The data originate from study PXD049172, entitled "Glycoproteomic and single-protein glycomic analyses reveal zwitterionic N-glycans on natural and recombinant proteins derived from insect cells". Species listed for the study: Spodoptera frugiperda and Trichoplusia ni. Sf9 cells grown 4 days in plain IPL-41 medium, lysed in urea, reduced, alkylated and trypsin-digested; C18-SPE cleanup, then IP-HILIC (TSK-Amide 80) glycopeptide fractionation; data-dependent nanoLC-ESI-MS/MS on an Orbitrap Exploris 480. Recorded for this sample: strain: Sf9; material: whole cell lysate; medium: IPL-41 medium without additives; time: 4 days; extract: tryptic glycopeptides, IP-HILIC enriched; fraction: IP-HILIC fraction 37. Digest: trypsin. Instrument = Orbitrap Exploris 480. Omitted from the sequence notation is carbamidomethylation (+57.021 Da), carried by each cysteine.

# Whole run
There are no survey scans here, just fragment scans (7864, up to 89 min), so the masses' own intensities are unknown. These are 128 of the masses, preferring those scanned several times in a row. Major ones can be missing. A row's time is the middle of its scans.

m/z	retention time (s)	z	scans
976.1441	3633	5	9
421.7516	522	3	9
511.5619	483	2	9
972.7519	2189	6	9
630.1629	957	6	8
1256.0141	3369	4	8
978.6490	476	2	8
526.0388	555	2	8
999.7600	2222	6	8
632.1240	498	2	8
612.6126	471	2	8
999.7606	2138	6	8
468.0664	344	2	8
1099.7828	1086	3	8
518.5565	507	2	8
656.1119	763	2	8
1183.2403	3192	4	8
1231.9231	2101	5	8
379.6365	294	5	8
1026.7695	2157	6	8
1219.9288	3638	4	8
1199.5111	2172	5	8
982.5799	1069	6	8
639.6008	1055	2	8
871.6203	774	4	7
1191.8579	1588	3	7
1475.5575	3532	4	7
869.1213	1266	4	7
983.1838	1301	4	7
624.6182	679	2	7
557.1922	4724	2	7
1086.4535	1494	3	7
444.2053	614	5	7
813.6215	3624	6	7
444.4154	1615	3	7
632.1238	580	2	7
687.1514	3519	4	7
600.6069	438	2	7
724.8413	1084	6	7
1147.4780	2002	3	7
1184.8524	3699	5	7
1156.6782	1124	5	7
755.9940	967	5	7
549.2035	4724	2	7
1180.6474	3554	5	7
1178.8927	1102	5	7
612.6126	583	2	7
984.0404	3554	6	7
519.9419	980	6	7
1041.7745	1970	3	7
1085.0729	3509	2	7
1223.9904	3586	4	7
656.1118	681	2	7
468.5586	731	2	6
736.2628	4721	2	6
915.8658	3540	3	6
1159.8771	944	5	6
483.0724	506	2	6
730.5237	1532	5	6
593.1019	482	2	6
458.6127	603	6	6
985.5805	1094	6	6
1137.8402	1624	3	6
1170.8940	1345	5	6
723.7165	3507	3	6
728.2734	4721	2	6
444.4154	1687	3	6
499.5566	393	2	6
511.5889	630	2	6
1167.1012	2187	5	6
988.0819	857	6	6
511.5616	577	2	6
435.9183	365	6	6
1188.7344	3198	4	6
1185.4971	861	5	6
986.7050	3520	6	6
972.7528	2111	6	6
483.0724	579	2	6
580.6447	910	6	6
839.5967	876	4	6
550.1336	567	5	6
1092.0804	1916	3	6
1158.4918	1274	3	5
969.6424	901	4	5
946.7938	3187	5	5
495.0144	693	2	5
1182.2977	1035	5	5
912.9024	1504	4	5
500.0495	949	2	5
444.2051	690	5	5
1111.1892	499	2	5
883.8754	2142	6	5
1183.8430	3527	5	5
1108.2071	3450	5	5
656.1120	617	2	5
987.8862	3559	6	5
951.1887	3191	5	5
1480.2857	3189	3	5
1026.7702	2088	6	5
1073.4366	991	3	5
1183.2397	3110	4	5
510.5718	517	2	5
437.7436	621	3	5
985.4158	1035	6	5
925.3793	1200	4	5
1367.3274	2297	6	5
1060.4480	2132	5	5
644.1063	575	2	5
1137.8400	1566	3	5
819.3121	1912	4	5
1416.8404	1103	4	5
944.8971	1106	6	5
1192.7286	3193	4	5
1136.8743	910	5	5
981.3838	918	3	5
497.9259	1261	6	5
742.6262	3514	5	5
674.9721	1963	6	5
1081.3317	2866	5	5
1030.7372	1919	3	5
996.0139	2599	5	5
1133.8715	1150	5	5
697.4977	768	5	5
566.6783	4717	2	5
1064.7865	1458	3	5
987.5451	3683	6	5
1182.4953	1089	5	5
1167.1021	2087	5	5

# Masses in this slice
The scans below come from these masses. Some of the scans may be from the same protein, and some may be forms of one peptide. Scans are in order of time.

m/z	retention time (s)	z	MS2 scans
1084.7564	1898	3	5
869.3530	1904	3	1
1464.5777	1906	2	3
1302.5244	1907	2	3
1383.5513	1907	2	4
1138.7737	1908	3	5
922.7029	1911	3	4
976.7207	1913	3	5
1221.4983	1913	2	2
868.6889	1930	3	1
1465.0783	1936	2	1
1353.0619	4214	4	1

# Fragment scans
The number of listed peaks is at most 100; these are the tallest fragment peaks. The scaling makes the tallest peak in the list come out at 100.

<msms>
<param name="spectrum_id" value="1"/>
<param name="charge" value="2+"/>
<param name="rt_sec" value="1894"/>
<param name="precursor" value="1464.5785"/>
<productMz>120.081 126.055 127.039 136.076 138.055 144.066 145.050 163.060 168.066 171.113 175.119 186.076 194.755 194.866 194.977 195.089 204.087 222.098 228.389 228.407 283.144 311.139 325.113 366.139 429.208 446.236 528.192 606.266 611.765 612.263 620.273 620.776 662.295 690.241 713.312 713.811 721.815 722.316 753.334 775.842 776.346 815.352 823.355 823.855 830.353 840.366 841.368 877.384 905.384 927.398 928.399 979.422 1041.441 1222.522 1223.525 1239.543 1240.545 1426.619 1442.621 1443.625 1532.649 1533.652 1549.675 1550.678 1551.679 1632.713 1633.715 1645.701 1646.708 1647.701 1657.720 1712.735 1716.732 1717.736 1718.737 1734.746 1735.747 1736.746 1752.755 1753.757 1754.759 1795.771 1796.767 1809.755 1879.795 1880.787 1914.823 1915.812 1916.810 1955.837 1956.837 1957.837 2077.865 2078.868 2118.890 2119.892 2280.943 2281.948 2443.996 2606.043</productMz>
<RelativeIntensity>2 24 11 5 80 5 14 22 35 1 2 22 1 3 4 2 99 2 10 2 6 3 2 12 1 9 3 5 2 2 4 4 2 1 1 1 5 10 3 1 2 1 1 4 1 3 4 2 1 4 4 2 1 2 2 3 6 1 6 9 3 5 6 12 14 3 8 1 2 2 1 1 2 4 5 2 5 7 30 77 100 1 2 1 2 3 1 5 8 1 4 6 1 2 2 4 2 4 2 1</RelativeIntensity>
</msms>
Hits:
1) YFPTN[+1378.4757]SSFCPSSR, probability 90%
Source protein: NPC intracellular cholesterol transporter 1 isoform X1 (LOC118272229, A0A9R0DMH8)
Peaks accounted for: {"imm. F": 120.08, "imm. Y": 136.08, "HexNAc fragment": 138.06, "HexNAc fragment": 144.07, "HexNAc-2H2O": 168.07, "y1+": 175.12, "HexNAc-H2O": 186.08, "HexNAc": 204.09, "a2+": 283.14, "b2+": 311.14, "HexHexNAc": 366.14, "y4-NH3+": 429.21, "y4+": 446.24, "Hex2HexNAc": 528.19, "y5+": 606.27, "y11-NH3++": 611.77, "y11-NH3++ iso1": 612.26, "y11++": 620.27, "y11++ iso1": 620.78, "y6+": 753.33, "y7+": 840.37, "y8+": 927.40, "y8+ iso1": 928.40, "y9+": 1041.44, "y11-NH3+": 1222.52, "y11-NH3+ iso1": 1223.53, "y11+": 1239.54, "Y0+": 1549.68, "Y1+": 1752.76, "Y2+": 1955.84}

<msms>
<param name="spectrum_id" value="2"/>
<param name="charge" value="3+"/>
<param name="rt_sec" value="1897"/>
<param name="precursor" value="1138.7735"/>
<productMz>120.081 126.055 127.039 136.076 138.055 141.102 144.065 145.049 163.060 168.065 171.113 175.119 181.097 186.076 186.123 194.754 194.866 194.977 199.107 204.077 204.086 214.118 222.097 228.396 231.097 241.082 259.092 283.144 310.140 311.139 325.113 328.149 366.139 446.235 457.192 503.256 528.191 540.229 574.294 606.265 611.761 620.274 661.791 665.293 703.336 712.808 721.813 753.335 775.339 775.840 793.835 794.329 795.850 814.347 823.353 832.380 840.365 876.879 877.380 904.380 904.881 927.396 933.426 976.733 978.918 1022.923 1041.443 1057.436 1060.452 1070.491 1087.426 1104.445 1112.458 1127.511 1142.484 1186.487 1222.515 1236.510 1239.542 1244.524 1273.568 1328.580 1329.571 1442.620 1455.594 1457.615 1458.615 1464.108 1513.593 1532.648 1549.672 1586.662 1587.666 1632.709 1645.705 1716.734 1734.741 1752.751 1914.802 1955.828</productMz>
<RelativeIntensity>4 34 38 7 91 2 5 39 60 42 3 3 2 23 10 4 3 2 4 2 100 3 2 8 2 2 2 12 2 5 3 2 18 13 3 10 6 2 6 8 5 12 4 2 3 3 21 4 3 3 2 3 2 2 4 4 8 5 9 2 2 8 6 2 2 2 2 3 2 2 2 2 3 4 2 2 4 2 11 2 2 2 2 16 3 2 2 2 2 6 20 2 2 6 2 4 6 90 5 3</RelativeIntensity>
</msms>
Hits:
1) YFPTN[+1864.6342]SSFCPSSR, probability 90%
Source protein: NPC intracellular cholesterol transporter 1 isoform X1 (LOC118272229, A0A9R0DMH8)
Peaks accounted for: {"imm. F": 120.08, "imm. Y": 136.08, "HexNAc fragment": 138.06, "HexNAc fragment": 144.07, "HexNAc-2H2O": 168.07, "int PT-CO": 171.11, "y1+": 175.12, "int PT-H2O": 181.10, "HexNAc-H2O": 186.08, "int PT": 199.11, "HexNAc": 204.09, "a2+": 283.14, "b2+": 311.14, "HexHexNAc": 366.14, "y4+": 446.24, "Hex2HexNAc": 528.19, "y5+": 606.27, "y11-NH3++": 611.76, "y11++": 620.27, "y6+": 753.34, "Y0++": 775.34, "Y0++ iso1": 775.84, "y7+": 840.37, "Y1++": 876.88, "Y1++ iso1": 877.38, "y8+": 927.40, "y9+": 1041.44, "b9-NH3+": 1087.43, "b9+": 1104.45, "y10+": 1142.48, "y11-NH3+": 1222.52, "y11+": 1239.54, "Y0+": 1549.67, "Y1+": 1752.75, "Y2+": 1955.83}

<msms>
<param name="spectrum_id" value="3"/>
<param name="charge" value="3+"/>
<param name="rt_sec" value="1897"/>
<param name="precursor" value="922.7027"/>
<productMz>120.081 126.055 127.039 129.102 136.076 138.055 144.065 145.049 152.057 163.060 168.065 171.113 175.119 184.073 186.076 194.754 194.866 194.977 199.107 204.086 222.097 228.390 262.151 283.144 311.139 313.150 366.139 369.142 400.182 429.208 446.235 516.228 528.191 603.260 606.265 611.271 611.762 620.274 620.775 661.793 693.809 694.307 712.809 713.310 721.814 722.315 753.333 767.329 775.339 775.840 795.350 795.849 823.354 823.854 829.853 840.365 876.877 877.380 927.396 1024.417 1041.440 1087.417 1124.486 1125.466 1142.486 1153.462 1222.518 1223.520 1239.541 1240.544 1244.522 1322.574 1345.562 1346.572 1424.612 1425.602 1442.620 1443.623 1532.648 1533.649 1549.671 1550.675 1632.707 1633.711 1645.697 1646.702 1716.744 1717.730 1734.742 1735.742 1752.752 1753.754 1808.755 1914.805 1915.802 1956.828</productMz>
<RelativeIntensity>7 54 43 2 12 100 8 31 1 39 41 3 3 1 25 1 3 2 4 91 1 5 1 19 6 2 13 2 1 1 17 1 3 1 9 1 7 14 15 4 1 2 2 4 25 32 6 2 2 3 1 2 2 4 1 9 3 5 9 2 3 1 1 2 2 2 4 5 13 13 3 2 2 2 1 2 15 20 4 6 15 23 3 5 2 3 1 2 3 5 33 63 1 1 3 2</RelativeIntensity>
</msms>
Hits:
1) YFPTN[+1216.4229]SSFCPSSR, probability 90%
Source protein: NPC intracellular cholesterol transporter 1 isoform X1 (LOC118272229, A0A9R0DMH8)
Peaks accounted for: {"imm. F": 120.08, "imm. Y": 136.08, "HexNAc fragment": 138.06, "HexNAc fragment": 144.07, "HexNAc-2H2O": 168.07, "int PT-CO": 171.11, "y1+": 175.12, "HexNAc-H2O": 186.08, "int PT": 199.11, "HexNAc": 204.09, "y2+": 262.15, "a2+": 283.14, "b2+": 311.14, "int PTN": 313.15, "HexHexNAc": 366.14, "int PTNS": 400.18, "y4-NH3+": 429.21, "y4+": 446.24, "Hex2HexNAc": 528.19, "y5+": 606.27, "y11-H2O++": 611.27, "y11-NH3++": 611.76, "y11++": 620.27, "y11++ iso1": 620.78, "y12++": 693.81, "y12++ iso1": 694.31, "y6+": 753.33, "Y0++": 775.34, "Y0++ iso1": 775.84, "y7+": 840.37, "Y1++": 876.88, "Y1++ iso1": 877.38, "y8+": 927.40, "y9-NH3+": 1024.42, "y9+": 1041.44, "b9-NH3+": 1087.42, "y10-H2O+": 1124.49, "y10-NH3+": 1125.47, "y10+": 1142.49, "y11-NH3+": 1222.52, "y11-NH3+ iso1": 1223.52, "y11+": 1239.54, "y11+ iso1": 1240.54, "Y0+": 1549.67, "Y0+ iso1": 1550.68, "Y1+": 1752.75, "Y1+ iso1": 1753.75}

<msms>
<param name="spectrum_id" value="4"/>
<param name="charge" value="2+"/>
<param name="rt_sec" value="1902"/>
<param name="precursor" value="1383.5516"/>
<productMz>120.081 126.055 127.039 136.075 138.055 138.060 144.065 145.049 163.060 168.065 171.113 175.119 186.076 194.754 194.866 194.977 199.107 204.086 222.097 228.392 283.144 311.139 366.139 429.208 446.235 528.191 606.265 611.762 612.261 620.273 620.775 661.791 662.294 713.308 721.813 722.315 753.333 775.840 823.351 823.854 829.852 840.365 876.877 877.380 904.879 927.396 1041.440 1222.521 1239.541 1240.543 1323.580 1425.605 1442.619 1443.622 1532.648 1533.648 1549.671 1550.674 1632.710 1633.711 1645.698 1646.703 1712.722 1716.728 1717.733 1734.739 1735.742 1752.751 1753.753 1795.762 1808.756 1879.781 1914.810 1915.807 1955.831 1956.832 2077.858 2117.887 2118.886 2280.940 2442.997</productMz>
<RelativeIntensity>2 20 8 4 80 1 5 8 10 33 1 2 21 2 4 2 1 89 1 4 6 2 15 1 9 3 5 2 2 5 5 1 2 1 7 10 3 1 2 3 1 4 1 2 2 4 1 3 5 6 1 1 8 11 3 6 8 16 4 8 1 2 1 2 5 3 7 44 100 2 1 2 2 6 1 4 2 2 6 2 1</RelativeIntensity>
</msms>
Hits:
1) YFPTN[+1216.4229]SSFCPSSR, probability 90%
Source protein: NPC intracellular cholesterol transporter 1 isoform X1 (LOC118272229, A0A9R0DMH8)
Peaks accounted for: {"imm. F": 120.08, "imm. Y": 136.08, "HexNAc fragment": 138.06, "HexNAc fragment": 144.07, "HexNAc-2H2O": 168.07, "int PT-CO": 171.11, "y1+": 175.12, "HexNAc-H2O": 186.08, "int PT": 199.11, "HexNAc": 204.09, "a2+": 283.14, "b2+": 311.14, "HexHexNAc": 366.14, "y4-NH3+": 429.21, "y4+": 446.24, "Hex2HexNAc": 528.19, "y5+": 606.27, "y11-NH3++": 611.76, "y11-NH3++ iso1": 612.26, "y11++": 620.27, "y11++ iso1": 620.78, "y6+": 753.33, "y7+": 840.37, "Y1++": 876.88, "Y1++ iso1": 877.38, "y8+": 927.40, "y9+": 1041.44, "y11-NH3+": 1222.52, "y11+": 1239.54, "y11+ iso1": 1240.54, "Y0+": 1549.67, "Y0+ iso1": 1550.67, "Y1+": 1752.75, "Y2+": 1955.83, "Y3+": 2117.89}

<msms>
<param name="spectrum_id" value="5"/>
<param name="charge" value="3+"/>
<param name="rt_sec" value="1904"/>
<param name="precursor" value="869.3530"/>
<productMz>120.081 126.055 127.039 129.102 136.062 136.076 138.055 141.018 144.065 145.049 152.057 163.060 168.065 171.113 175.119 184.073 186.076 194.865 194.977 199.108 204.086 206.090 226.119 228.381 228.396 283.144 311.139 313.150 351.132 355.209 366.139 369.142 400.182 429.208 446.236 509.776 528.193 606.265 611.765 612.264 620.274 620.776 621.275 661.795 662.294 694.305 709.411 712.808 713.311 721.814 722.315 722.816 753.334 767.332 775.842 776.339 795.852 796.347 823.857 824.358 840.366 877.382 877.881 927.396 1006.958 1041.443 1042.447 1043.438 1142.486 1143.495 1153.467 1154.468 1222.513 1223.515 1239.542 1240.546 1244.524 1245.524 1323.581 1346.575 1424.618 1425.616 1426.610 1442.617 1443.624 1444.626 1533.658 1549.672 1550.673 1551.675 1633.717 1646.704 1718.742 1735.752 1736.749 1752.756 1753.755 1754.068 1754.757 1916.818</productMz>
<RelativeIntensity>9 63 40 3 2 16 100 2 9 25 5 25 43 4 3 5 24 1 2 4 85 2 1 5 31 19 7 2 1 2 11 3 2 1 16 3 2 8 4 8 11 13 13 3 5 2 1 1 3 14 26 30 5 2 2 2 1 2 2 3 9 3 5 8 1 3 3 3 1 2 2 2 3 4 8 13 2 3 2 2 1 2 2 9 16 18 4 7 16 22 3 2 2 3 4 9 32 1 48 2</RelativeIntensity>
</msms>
Hits:
1) YFPTN[+1054.3700]SSFCPSSR selected as M+2, probability 90%
Source protein: NPC intracellular cholesterol transporter 1 isoform X1 (LOC118272229, A0A9R0DMH8)
Peaks accounted for: {"imm. F": 120.08, "imm. Y": 136.08, "HexNAc fragment": 138.06, "HexNAc fragment": 144.07, "HexNAc-2H2O": 168.07, "int PT-CO": 171.11, "y1+": 175.12, "HexNAc-H2O": 186.08, "int PT": 199.11, "HexNAc": 204.09, "a2+": 283.14, "b2+": 311.14, "int PTN": 313.15, "HexHexNAc": 366.14, "int PTNS": 400.18, "y4-NH3+": 429.21, "y4+": 446.24, "Hex2HexNAc": 528.19, "y5+": 606.27, "y11-NH3++": 611.77, "y11-NH3++ iso1": 612.26, "y11++": 620.27, "y11++ iso1": 620.78, "y11++ iso2": 621.28, "y6+": 753.33, "y7+": 840.37, "y8+": 927.40, "y9+": 1041.44, "y9+ iso1": 1042.45, "y10+": 1142.49, "y10+ iso1": 1143.50, "y11-NH3+": 1222.51, "y11-NH3+ iso1": 1223.52, "y11+": 1239.54, "y11+ iso1": 1240.55, "Y0+": 1549.67, "Y0+ iso1": 1550.67, "Y0+ iso2": 1551.68, "Y1+": 1752.76, "Y1+ iso1": 1753.76, "Y1+ iso2": 1754.76}

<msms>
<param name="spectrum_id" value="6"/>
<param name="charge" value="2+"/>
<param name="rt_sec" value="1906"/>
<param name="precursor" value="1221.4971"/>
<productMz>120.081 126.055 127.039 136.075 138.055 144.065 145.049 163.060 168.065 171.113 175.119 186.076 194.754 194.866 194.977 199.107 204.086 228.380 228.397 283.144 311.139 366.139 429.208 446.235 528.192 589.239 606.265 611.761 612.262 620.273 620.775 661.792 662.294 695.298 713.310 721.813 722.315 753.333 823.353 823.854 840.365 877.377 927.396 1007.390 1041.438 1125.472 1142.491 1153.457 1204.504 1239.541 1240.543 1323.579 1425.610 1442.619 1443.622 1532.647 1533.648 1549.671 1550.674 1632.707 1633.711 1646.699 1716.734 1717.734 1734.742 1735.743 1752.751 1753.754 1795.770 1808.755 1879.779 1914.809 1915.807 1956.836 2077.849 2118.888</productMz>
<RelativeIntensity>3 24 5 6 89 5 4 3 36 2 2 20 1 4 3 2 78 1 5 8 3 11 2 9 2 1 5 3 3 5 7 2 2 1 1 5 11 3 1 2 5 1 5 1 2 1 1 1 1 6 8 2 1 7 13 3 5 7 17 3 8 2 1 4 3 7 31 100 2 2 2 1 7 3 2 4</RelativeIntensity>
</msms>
Hits:
1) YFPTN[+892.3172]SSFCPSSR, probability 90%
Source protein: NPC intracellular cholesterol transporter 1 isoform X1 (LOC118272229, A0A9R0DMH8)
Peaks accounted for: {"imm. F": 120.08, "imm. Y": 136.08, "HexNAc fragment": 138.06, "HexNAc fragment": 144.07, "HexNAc-2H2O": 168.07, "int PT-CO": 171.11, "y1+": 175.12, "HexNAc-H2O": 186.08, "int PT": 199.11, "HexNAc": 204.09, "a2+": 283.14, "b2+": 311.14, "HexHexNAc": 366.14, "y4-NH3+": 429.21, "y4+": 446.24, "Hex2HexNAc": 528.19, "y5-NH3+": 589.24, "y5+": 606.27, "y11-NH3++": 611.76, "y11-NH3++ iso1": 612.26, "y11++": 620.27, "y11++ iso1": 620.78, "y6+": 753.33, "y7+": 840.37, "y8+": 927.40, "y9+": 1041.44, "y10+": 1142.49, "y11+": 1239.54, "y11+ iso1": 1240.54, "Y0+": 1549.67, "Y1+": 1752.75}

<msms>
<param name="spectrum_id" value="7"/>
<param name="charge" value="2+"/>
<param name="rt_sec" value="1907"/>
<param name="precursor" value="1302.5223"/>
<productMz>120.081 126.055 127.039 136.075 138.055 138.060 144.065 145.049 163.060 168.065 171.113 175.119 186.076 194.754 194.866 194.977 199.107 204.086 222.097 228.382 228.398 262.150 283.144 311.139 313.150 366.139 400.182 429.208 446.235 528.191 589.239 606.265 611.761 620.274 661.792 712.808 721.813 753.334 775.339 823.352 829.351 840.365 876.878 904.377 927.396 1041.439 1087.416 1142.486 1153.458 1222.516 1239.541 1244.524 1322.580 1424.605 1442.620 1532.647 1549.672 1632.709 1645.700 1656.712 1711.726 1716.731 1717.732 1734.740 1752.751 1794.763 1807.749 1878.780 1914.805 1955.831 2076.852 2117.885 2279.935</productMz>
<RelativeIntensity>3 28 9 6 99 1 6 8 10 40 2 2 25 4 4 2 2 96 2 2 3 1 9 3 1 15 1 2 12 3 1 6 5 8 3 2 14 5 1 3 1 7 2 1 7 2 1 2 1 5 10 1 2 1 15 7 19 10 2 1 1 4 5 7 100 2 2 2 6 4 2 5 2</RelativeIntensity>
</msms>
Hits:
1) YFPTN[+1054.3700]SSFCPSSR, probability 90%
Source protein: NPC intracellular cholesterol transporter 1 isoform X1 (LOC118272229, A0A9R0DMH8)
Peaks accounted for: {"imm. F": 120.08, "imm. Y": 136.08, "HexNAc fragment": 138.06, "HexNAc fragment": 144.07, "HexNAc-2H2O": 168.07, "int PT-CO": 171.11, "y1+": 175.12, "HexNAc-H2O": 186.08, "int PT": 199.11, "HexNAc": 204.09, "y2+": 262.15, "a2+": 283.14, "b2+": 311.14, "int PTN": 313.15, "HexHexNAc": 366.14, "int PTNS": 400.18, "y4-NH3+": 429.21, "y4+": 446.24, "Hex2HexNAc": 528.19, "y5-NH3+": 589.24, "y5+": 606.27, "y11-NH3++": 611.76, "y11++": 620.27, "y6+": 753.33, "Y0++": 775.34, "y7+": 840.37, "Y1++": 876.88, "y8+": 927.40, "y9+": 1041.44, "b9-NH3+": 1087.42, "y10+": 1142.49, "y11-NH3+": 1222.52, "y11+": 1239.54, "Y0+": 1549.67, "Y1+": 1752.75, "Y2+": 1955.83, "Y3+": 2117.89, "Y4+": 2279.94}

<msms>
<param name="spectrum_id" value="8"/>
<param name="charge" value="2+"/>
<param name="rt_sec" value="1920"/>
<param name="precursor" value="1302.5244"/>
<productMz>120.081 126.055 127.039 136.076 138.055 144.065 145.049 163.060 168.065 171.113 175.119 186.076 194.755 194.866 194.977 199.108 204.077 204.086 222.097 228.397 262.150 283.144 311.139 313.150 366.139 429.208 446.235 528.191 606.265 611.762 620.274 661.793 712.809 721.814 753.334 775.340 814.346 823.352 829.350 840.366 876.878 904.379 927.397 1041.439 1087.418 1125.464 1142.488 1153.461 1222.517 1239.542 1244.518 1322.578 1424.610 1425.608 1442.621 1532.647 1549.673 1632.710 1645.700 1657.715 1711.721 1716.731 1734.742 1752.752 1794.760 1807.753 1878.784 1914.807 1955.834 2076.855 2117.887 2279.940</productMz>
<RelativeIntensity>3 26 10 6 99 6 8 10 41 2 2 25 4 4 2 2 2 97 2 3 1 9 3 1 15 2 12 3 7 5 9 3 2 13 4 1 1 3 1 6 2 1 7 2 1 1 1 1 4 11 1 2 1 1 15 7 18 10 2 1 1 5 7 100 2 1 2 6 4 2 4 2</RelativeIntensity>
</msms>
Hits:
1) YFPTN[+1054.3700]SSFCPSSR, probability 90%
Source protein: NPC intracellular cholesterol transporter 1 isoform X1 (LOC118272229, A0A9R0DMH8)
Peaks accounted for: {"imm. F": 120.08, "imm. Y": 136.08, "HexNAc fragment": 138.06, "HexNAc fragment": 144.07, "HexNAc-2H2O": 168.07, "int PT-CO": 171.11, "y1+": 175.12, "HexNAc-H2O": 186.08, "int PT": 199.11, "HexNAc": 204.09, "y2+": 262.15, "a2+": 283.14, "b2+": 311.14, "int PTN": 313.15, "HexHexNAc": 366.14, "y4-NH3+": 429.21, "y4+": 446.24, "Hex2HexNAc": 528.19, "y5+": 606.27, "y11-NH3++": 611.76, "y11++": 620.27, "y6+": 753.33, "Y0++": 775.34, "y7+": 840.37, "Y1++": 876.88, "y8+": 927.40, "y9+": 1041.44, "b9-NH3+": 1087.42, "y10-NH3+": 1125.46, "y10+": 1142.49, "y11-NH3+": 1222.52, "y11+": 1239.54, "Y0+": 1549.67, "Y1+": 1752.75, "Y2+": 1955.83, "Y3+": 2117.89, "Y4+": 2279.94}

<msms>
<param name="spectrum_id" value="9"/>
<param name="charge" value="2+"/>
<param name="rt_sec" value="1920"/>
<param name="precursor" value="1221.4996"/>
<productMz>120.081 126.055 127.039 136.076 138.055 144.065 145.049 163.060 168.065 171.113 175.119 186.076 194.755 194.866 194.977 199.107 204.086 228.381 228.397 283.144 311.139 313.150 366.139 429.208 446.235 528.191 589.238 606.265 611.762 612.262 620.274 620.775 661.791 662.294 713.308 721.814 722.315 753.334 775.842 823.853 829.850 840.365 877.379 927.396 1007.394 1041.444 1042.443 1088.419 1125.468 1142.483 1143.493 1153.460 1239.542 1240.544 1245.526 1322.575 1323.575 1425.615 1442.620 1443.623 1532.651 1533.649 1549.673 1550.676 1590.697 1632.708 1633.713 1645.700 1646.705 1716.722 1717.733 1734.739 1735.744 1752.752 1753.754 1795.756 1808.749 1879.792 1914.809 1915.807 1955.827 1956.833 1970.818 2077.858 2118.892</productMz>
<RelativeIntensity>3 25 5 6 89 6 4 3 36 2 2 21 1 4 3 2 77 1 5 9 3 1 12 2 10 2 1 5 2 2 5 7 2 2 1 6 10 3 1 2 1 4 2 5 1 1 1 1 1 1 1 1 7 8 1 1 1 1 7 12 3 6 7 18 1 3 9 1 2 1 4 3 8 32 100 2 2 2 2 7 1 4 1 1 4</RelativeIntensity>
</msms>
Hits:
1) YFPTN[+892.3172]SSFCPSSR, probability 90%
Source protein: NPC intracellular cholesterol transporter 1 isoform X1 (LOC118272229, A0A9R0DMH8)
Peaks accounted for: {"imm. F": 120.08, "imm. Y": 136.08, "HexNAc fragment": 138.06, "HexNAc fragment": 144.07, "HexNAc-2H2O": 168.07, "int PT-CO": 171.11, "y1+": 175.12, "HexNAc-H2O": 186.08, "int PT": 199.11, "HexNAc": 204.09, "a2+": 283.14, "b2+": 311.14, "int PTN": 313.15, "HexHexNAc": 366.14, "y4-NH3+": 429.21, "y4+": 446.24, "Hex2HexNAc": 528.19, "y5-NH3+": 589.24, "y5+": 606.27, "y11-NH3++": 611.76, "y11-NH3++ iso1": 612.26, "y11++": 620.27, "y11++ iso1": 620.78, "y6+": 753.33, "y7+": 840.37, "y8+": 927.40, "y9+": 1041.44, "y9+ iso1": 1042.44, "y10-NH3+": 1125.47, "y10+": 1142.48, "y10+ iso1": 1143.49, "y11+": 1239.54, "y11+ iso1": 1240.54, "Y0+": 1549.67, "Y1+": 1752.75, "Y2+": 1955.83}

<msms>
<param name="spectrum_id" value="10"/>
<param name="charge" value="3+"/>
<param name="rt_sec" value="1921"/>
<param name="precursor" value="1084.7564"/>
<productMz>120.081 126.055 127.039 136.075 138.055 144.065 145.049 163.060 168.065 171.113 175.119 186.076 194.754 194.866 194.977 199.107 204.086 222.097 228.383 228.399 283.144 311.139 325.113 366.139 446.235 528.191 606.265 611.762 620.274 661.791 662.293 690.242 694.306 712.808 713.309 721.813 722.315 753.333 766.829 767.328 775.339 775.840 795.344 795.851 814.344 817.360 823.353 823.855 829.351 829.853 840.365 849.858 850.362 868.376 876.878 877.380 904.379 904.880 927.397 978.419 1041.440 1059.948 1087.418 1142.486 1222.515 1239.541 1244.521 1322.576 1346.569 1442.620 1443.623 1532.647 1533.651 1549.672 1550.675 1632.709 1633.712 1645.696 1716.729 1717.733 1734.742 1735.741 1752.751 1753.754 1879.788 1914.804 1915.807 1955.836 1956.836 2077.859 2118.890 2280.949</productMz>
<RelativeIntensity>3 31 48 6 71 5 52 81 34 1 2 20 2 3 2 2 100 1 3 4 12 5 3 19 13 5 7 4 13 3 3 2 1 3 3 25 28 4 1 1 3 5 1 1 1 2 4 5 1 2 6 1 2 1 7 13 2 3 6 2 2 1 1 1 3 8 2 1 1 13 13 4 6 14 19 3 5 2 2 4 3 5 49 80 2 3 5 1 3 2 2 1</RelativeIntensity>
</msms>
Hits:
1) YFPTN[+1702.5813]SSFCPSSR, probability 90%
Source protein: NPC intracellular cholesterol transporter 1 isoform X1 (LOC118272229, A0A9R0DMH8)
Peaks accounted for: {"imm. F": 120.08, "imm. Y": 136.08, "HexNAc fragment": 138.06, "HexNAc fragment": 144.07, "HexNAc-2H2O": 168.07, "int PT-CO": 171.11, "y1+": 175.12, "HexNAc-H2O": 186.08, "int PT": 199.11, "HexNAc": 204.09, "a2+": 283.14, "b2+": 311.14, "HexHexNAc": 366.14, "y4+": 446.24, "Hex2HexNAc": 528.19, "y5+": 606.27, "y11-NH3++": 611.76, "y11++": 620.27, "y6+": 753.33, "Y0++": 775.34, "Y0++ iso1": 775.84, "y7+": 840.37, "Y1++": 876.88, "Y1++ iso1": 877.38, "y8+": 927.40, "Y2++": 978.42, "y9+": 1041.44, "b9-NH3+": 1087.42, "y10+": 1142.49, "y11-NH3+": 1222.52, "y11+": 1239.54, "Y0+": 1549.67, "Y0+ iso1": 1550.68, "Y1+": 1752.75, "Y1+ iso1": 1753.75, "Y2+": 1955.84}

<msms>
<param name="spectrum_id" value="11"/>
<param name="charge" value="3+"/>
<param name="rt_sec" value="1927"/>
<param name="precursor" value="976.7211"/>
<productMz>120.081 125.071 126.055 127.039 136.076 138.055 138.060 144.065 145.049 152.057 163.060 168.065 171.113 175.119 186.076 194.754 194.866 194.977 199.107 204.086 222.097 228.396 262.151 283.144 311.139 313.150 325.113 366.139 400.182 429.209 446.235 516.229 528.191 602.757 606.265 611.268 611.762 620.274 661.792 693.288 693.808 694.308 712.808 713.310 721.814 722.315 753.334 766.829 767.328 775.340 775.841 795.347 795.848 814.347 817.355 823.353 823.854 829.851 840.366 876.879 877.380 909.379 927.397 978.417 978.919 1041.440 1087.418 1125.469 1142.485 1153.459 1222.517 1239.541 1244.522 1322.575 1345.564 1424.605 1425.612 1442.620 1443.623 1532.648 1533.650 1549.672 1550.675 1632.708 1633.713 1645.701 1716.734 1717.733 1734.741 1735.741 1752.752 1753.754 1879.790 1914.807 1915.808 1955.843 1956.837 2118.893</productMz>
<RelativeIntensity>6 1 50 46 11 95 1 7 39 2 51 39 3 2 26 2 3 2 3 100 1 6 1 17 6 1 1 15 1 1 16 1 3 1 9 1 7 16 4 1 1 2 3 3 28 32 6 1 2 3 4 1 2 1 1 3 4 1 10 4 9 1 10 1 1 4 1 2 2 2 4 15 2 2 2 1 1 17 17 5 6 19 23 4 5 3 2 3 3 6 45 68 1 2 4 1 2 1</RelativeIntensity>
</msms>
Hits:
1) YFPTN[+1378.4757]SSFCPSSR, probability 90%
Source protein: NPC intracellular cholesterol transporter 1 isoform X1 (LOC118272229, A0A9R0DMH8)
Peaks accounted for: {"imm. F": 120.08, "imm. Y": 136.08, "HexNAc fragment": 138.06, "HexNAc fragment": 144.07, "HexNAc-2H2O": 168.07, "int PT-CO": 171.11, "y1+": 175.12, "HexNAc-H2O": 186.08, "int PT": 199.11, "HexNAc": 204.09, "y2+": 262.15, "a2+": 283.14, "b2+": 311.14, "int PTN": 313.15, "HexHexNAc": 366.14, "int PTNS": 400.18, "y4-NH3+": 429.21, "y4+": 446.24, "Hex2HexNAc": 528.19, "y5+": 606.27, "y11-H2O++": 611.27, "y11-NH3++": 611.76, "y11++": 620.27, "b6-NH3+": 693.29, "y12++": 693.81, "y12++ iso1": 694.31, "y6+": 753.33, "Y0++": 775.34, "Y0++ iso1": 775.84, "y7+": 840.37, "Y1++": 876.88, "Y1++ iso1": 877.38, "y8-H2O+": 909.38, "y8+": 927.40, "Y2++": 978.42, "Y2++ iso1": 978.92, "y9+": 1041.44, "b9-NH3+": 1087.42, "y10-NH3+": 1125.47, "y10+": 1142.49, "y11-NH3+": 1222.52, "y11+": 1239.54, "Y0+": 1549.67, "Y0+ iso1": 1550.68, "Y1+": 1752.75, "Y1+ iso1": 1753.75, "Y2+": 1955.84, "Y2+ iso1": 1956.84}

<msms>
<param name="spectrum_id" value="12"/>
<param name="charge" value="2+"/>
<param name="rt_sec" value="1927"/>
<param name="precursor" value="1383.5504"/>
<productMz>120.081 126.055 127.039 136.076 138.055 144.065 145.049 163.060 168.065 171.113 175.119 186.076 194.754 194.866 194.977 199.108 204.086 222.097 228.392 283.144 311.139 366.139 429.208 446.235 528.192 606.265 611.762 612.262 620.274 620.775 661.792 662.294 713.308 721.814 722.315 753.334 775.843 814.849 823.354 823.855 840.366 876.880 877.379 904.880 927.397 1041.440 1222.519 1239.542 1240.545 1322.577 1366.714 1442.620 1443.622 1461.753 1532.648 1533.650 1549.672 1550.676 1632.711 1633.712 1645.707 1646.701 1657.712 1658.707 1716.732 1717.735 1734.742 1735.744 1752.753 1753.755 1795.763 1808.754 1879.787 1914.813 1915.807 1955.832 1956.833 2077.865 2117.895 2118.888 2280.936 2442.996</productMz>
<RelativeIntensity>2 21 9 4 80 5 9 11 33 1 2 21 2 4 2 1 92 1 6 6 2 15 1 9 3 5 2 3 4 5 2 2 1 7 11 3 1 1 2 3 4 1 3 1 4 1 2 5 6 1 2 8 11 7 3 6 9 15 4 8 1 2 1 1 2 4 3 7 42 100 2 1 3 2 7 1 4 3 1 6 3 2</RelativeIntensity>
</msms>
Hits:
1) YFPTN[+1216.4229]SSFCPSSR, probability 90%
Source protein: NPC intracellular cholesterol transporter 1 isoform X1 (LOC118272229, A0A9R0DMH8)
Peaks accounted for: {"imm. F": 120.08, "imm. Y": 136.08, "HexNAc fragment": 138.06, "HexNAc fragment": 144.07, "HexNAc-2H2O": 168.07, "int PT-CO": 171.11, "y1+": 175.12, "HexNAc-H2O": 186.08, "int PT": 199.11, "HexNAc": 204.09, "a2+": 283.14, "b2+": 311.14, "HexHexNAc": 366.14, "y4-NH3+": 429.21, "y4+": 446.24, "Hex2HexNAc": 528.19, "y5+": 606.27, "y11-NH3++": 611.76, "y11-NH3++ iso1": 612.26, "y11++": 620.27, "y11++ iso1": 620.78, "y6+": 753.33, "y7+": 840.37, "Y1++": 876.88, "y8+": 927.40, "y9+": 1041.44, "y11-NH3+": 1222.52, "y11+": 1239.54, "y11+ iso1": 1240.55, "Y0+": 1549.67, "Y0+ iso1": 1550.68, "Y1+": 1752.75, "Y2+": 1955.83, "Y3+": 2117.90}

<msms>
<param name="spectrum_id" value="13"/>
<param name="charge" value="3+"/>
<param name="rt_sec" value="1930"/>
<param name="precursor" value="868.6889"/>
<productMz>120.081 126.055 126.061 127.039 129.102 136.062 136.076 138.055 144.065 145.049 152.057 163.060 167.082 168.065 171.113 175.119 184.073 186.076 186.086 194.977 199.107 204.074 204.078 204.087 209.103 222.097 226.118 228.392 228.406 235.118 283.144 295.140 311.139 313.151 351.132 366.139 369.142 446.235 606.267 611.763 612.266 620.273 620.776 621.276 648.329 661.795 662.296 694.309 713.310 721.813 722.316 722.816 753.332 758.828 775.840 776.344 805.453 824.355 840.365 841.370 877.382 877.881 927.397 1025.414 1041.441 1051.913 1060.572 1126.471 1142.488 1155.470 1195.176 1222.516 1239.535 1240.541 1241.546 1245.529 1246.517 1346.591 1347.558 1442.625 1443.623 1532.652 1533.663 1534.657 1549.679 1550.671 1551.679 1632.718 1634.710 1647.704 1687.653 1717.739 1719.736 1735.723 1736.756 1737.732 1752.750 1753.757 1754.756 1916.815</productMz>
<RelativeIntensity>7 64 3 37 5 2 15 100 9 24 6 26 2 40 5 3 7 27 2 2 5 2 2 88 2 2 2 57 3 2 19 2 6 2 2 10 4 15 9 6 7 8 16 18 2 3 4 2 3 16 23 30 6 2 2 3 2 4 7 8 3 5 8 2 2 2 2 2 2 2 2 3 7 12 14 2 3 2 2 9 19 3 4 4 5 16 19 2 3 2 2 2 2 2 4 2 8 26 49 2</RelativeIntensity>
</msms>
Hits:
1) YFPTN[+1054.3700]SSFCPSSR, probability 90%
Source protein: NPC intracellular cholesterol transporter 1 isoform X1 (LOC118272229, A0A9R0DMH8)
Peaks accounted for: {"imm. F": 120.08, "imm. Y": 136.08, "HexNAc fragment": 138.06, "HexNAc fragment": 144.07, "HexNAc-2H2O": 168.07, "y1+": 175.12, "HexNAc-H2O": 186.08, "HexNAc": 204.09, "a2+": 283.14, "int PTN-H2O": 295.14, "b2+": 311.14, "int PTN": 313.15, "HexHexNAc": 366.14, "y4+": 446.24, "y5+": 606.27, "y11-NH3++": 611.76, "y11-NH3++ iso1": 612.27, "y11++": 620.27, "y6+": 753.33, "y7+": 840.37, "y8+": 927.40, "y9+": 1041.44, "y10+": 1142.49, "y11-NH3+": 1222.52, "y11+": 1239.54, "Y0+": 1549.68, "Y1+": 1752.75}

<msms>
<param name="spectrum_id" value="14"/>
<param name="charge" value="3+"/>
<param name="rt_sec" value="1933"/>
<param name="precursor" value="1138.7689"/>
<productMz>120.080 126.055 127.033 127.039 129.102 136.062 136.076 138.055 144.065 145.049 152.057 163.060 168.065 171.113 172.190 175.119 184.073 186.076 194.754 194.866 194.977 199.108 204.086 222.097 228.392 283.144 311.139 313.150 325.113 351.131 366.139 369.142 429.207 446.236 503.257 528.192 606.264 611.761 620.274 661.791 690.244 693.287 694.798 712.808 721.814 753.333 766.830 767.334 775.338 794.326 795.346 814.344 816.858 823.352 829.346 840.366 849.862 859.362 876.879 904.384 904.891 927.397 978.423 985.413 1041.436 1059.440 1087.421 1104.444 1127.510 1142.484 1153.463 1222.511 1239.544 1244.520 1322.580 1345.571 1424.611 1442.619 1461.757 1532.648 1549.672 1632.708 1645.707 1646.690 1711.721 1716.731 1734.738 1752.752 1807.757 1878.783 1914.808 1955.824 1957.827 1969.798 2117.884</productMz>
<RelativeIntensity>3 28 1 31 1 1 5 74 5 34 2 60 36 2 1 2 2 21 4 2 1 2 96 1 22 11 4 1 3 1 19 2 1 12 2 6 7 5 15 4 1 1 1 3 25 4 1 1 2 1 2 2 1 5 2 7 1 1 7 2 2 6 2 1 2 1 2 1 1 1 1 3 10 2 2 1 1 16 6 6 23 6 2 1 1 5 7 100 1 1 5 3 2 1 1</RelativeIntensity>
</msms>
Hits:
1) YFPTN[+1864.6342]SSFCPSSR, probability 90%
Source protein: NPC intracellular cholesterol transporter 1 isoform X1 (LOC118272229, A0A9R0DMH8)
Peaks accounted for: {"imm. F": 120.08, "imm. Y": 136.08, "HexNAc fragment": 138.06, "HexNAc fragment": 144.07, "HexNAc-2H2O": 168.07, "int PT-CO": 171.11, "y1+": 175.12, "HexNAc-H2O": 186.08, "int PT": 199.11, "HexNAc": 204.09, "a2+": 283.14, "b2+": 311.14, "int PTN": 313.15, "HexHexNAc": 366.14, "y4-NH3+": 429.21, "y4+": 446.24, "Hex2HexNAc": 528.19, "y5+": 606.26, "y11-NH3++": 611.76, "y11++": 620.27, "b6-NH3+": 693.29, "y6+": 753.33, "Y0++": 775.34, "y7+": 840.37, "Y1++": 876.88, "y8+": 927.40, "Y2++": 978.42, "y9+": 1041.44, "Y3++": 1059.44, "b9-NH3+": 1087.42, "b9+": 1104.44, "y10+": 1142.48, "y11-NH3+": 1222.51, "y11+": 1239.54, "Y0+": 1549.67, "Y1+": 1752.75, "Y2+": 1955.82, "Y3+": 2117.88}

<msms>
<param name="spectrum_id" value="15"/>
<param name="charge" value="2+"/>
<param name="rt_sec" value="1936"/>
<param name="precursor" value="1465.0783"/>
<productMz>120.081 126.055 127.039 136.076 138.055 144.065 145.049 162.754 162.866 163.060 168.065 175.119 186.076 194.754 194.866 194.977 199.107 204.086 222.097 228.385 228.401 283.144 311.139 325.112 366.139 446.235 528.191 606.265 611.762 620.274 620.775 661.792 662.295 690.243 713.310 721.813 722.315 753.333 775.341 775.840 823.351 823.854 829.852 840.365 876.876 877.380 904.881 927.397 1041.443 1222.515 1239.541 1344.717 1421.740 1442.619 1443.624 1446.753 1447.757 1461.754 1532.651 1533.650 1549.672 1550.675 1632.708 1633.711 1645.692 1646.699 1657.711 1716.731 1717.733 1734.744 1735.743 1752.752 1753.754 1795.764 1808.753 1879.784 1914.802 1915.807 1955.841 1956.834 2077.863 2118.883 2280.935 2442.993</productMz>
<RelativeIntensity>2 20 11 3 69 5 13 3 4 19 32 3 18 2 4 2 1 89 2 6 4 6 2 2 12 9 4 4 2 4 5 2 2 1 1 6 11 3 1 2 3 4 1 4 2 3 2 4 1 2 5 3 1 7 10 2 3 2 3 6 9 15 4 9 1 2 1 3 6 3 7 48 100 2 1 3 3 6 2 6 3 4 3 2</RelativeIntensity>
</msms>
Hits:
1) YFPTN[+1378.4757]SSFCPSSR selected as M+1, probability 90%
Source protein: NPC intracellular cholesterol transporter 1 isoform X1 (LOC118272229, A0A9R0DMH8)
Peaks accounted for: {"imm. F": 120.08, "imm. Y": 136.08, "HexNAc fragment": 138.06, "HexNAc fragment": 144.07, "HexNAc-2H2O": 168.07, "y1+": 175.12, "HexNAc-H2O": 186.08, "int PT": 199.11, "HexNAc": 204.09, "a2+": 283.14, "b2+": 311.14, "HexHexNAc": 366.14, "y4+": 446.24, "Hex2HexNAc": 528.19, "y5+": 606.27, "y11-NH3++": 611.76, "y11++": 620.27, "y11++ iso1": 620.78, "y6+": 753.33, "Y0++": 775.34, "Y0++ iso1": 775.84, "y7+": 840.37, "Y1++": 876.88, "Y1++ iso1": 877.38, "y8+": 927.40, "y9+": 1041.44, "y11-NH3+": 1222.52, "y11+": 1239.54, "Y0+": 1549.67, "Y0+ iso1": 1550.68, "Y1+": 1752.75, "Y1+ iso1": 1753.75, "Y2+": 1955.84, "Y2+ iso1": 1956.83}

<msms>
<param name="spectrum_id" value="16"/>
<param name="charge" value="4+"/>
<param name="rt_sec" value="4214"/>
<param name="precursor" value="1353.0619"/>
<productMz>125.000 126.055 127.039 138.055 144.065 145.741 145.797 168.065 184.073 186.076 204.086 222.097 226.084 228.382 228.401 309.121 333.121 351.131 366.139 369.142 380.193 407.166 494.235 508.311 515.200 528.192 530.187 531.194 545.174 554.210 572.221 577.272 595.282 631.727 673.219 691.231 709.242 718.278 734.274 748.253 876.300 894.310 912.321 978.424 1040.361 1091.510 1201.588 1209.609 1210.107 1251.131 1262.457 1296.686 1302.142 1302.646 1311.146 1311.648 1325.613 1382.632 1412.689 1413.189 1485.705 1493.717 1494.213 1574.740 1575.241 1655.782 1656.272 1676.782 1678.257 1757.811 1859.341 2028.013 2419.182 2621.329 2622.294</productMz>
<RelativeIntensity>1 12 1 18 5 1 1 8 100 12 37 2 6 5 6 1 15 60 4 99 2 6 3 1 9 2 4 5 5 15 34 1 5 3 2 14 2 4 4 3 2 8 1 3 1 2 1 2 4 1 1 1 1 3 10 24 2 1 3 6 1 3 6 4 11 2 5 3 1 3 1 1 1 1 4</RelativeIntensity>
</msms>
Hits:
1) IEHNTPNGDISFGPVFNATFLK carrying about 2991 Da of N-glycan of unsettled composition, probability 90%
Source protein: NPC intracellular cholesterol transporter 1 isoform X1 (LOC118272229, A0A9R0DMH8)
Peaks accounted for: {"HexNAc fragment": 138.06, "HexNAc fragment": 144.07, "HexNAc-2H2O": 168.07, "HexNAc-H2O": 186.08, "HexNAc": 204.09, "HexHexNAc": 366.14, "b3+": 380.19, "b4+": 494.24, "y4+": 508.31, "Hex2HexNAc": 528.19, "b5-H2O+": 577.27, "b5+": 595.28, "b9+": 978.42, "b10+": 1091.51, "Y0++": 1209.61, "Y0++ iso1": 1210.11, "Y1++": 1311.15, "Y1++ iso1": 1311.65, "b12+": 1325.61, "b13+": 1382.63, "Y2++": 1412.69, "Y2++ iso1": 1413.19, "Y2+Fuc++": 1485.71, "Y3++": 1493.72, "Y3++ iso1": 1494.21, "Y4++": 1574.74, "Y4++ iso1": 1575.24}

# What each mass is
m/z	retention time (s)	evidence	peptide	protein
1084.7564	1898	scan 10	YFPTN[+1702.5813]SSFCPSSR	NPC intracellular cholesterol transporter 1 isoform X1 (A0A9R0DMH8)
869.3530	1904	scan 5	YFPTN[+1054.3700]SSFCPSSR selected as M+2	NPC intracellular cholesterol transporter 1 isoform X1 (A0A9R0DMH8)
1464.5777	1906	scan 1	YFPTN[+1378.4757]SSFCPSSR	NPC intracellular cholesterol transporter 1 isoform X1 (A0A9R0DMH8)
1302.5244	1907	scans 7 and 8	YFPTN[+1054.3700]SSFCPSSR	NPC intracellular cholesterol transporter 1 isoform X1 (A0A9R0DMH8)
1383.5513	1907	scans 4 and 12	YFPTN[+1216.4229]SSFCPSSR	NPC intracellular cholesterol transporter 1 isoform X1 (A0A9R0DMH8)
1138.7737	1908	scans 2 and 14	YFPTN[+1864.6342]SSFCPSSR	NPC intracellular cholesterol transporter 1 isoform X1 (A0A9R0DMH8)
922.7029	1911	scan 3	YFPTN[+1216.4229]SSFCPSSR	NPC intracellular cholesterol transporter 1 isoform X1 (A0A9R0DMH8)
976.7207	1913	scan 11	YFPTN[+1378.4757]SSFCPSSR	NPC intracellular cholesterol transporter 1 isoform X1 (A0A9R0DMH8)
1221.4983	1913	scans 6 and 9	YFPTN[+892.3172]SSFCPSSR	NPC intracellular cholesterol transporter 1 isoform X1 (A0A9R0DMH8)
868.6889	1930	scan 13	YFPTN[+1054.3700]SSFCPSSR	NPC intracellular cholesterol transporter 1 isoform X1 (A0A9R0DMH8)
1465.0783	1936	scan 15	YFPTN[+1378.4757]SSFCPSSR selected as M+1	NPC intracellular cholesterol transporter 1 isoform X1 (A0A9R0DMH8)
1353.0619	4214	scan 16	IEHNTPNGDISFGPVFNATFLK with an N-glycan of about 2991 Da, composition not settled	NPC intracellular cholesterol transporter 1 isoform X1 (A0A9R0DMH8)

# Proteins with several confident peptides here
- Scans 1, 2, 3, 4, 5, 6, 7, 8, 9, 10, 11, 12, 13, 14, 15 and 16: 2 peptides of NPC intracellular cholesterol transporter 1 isoform X1 (LOC118272229, A0A9R0DMH8). These scans cover residues 454-475 and 991-1003 of its 1338 residues.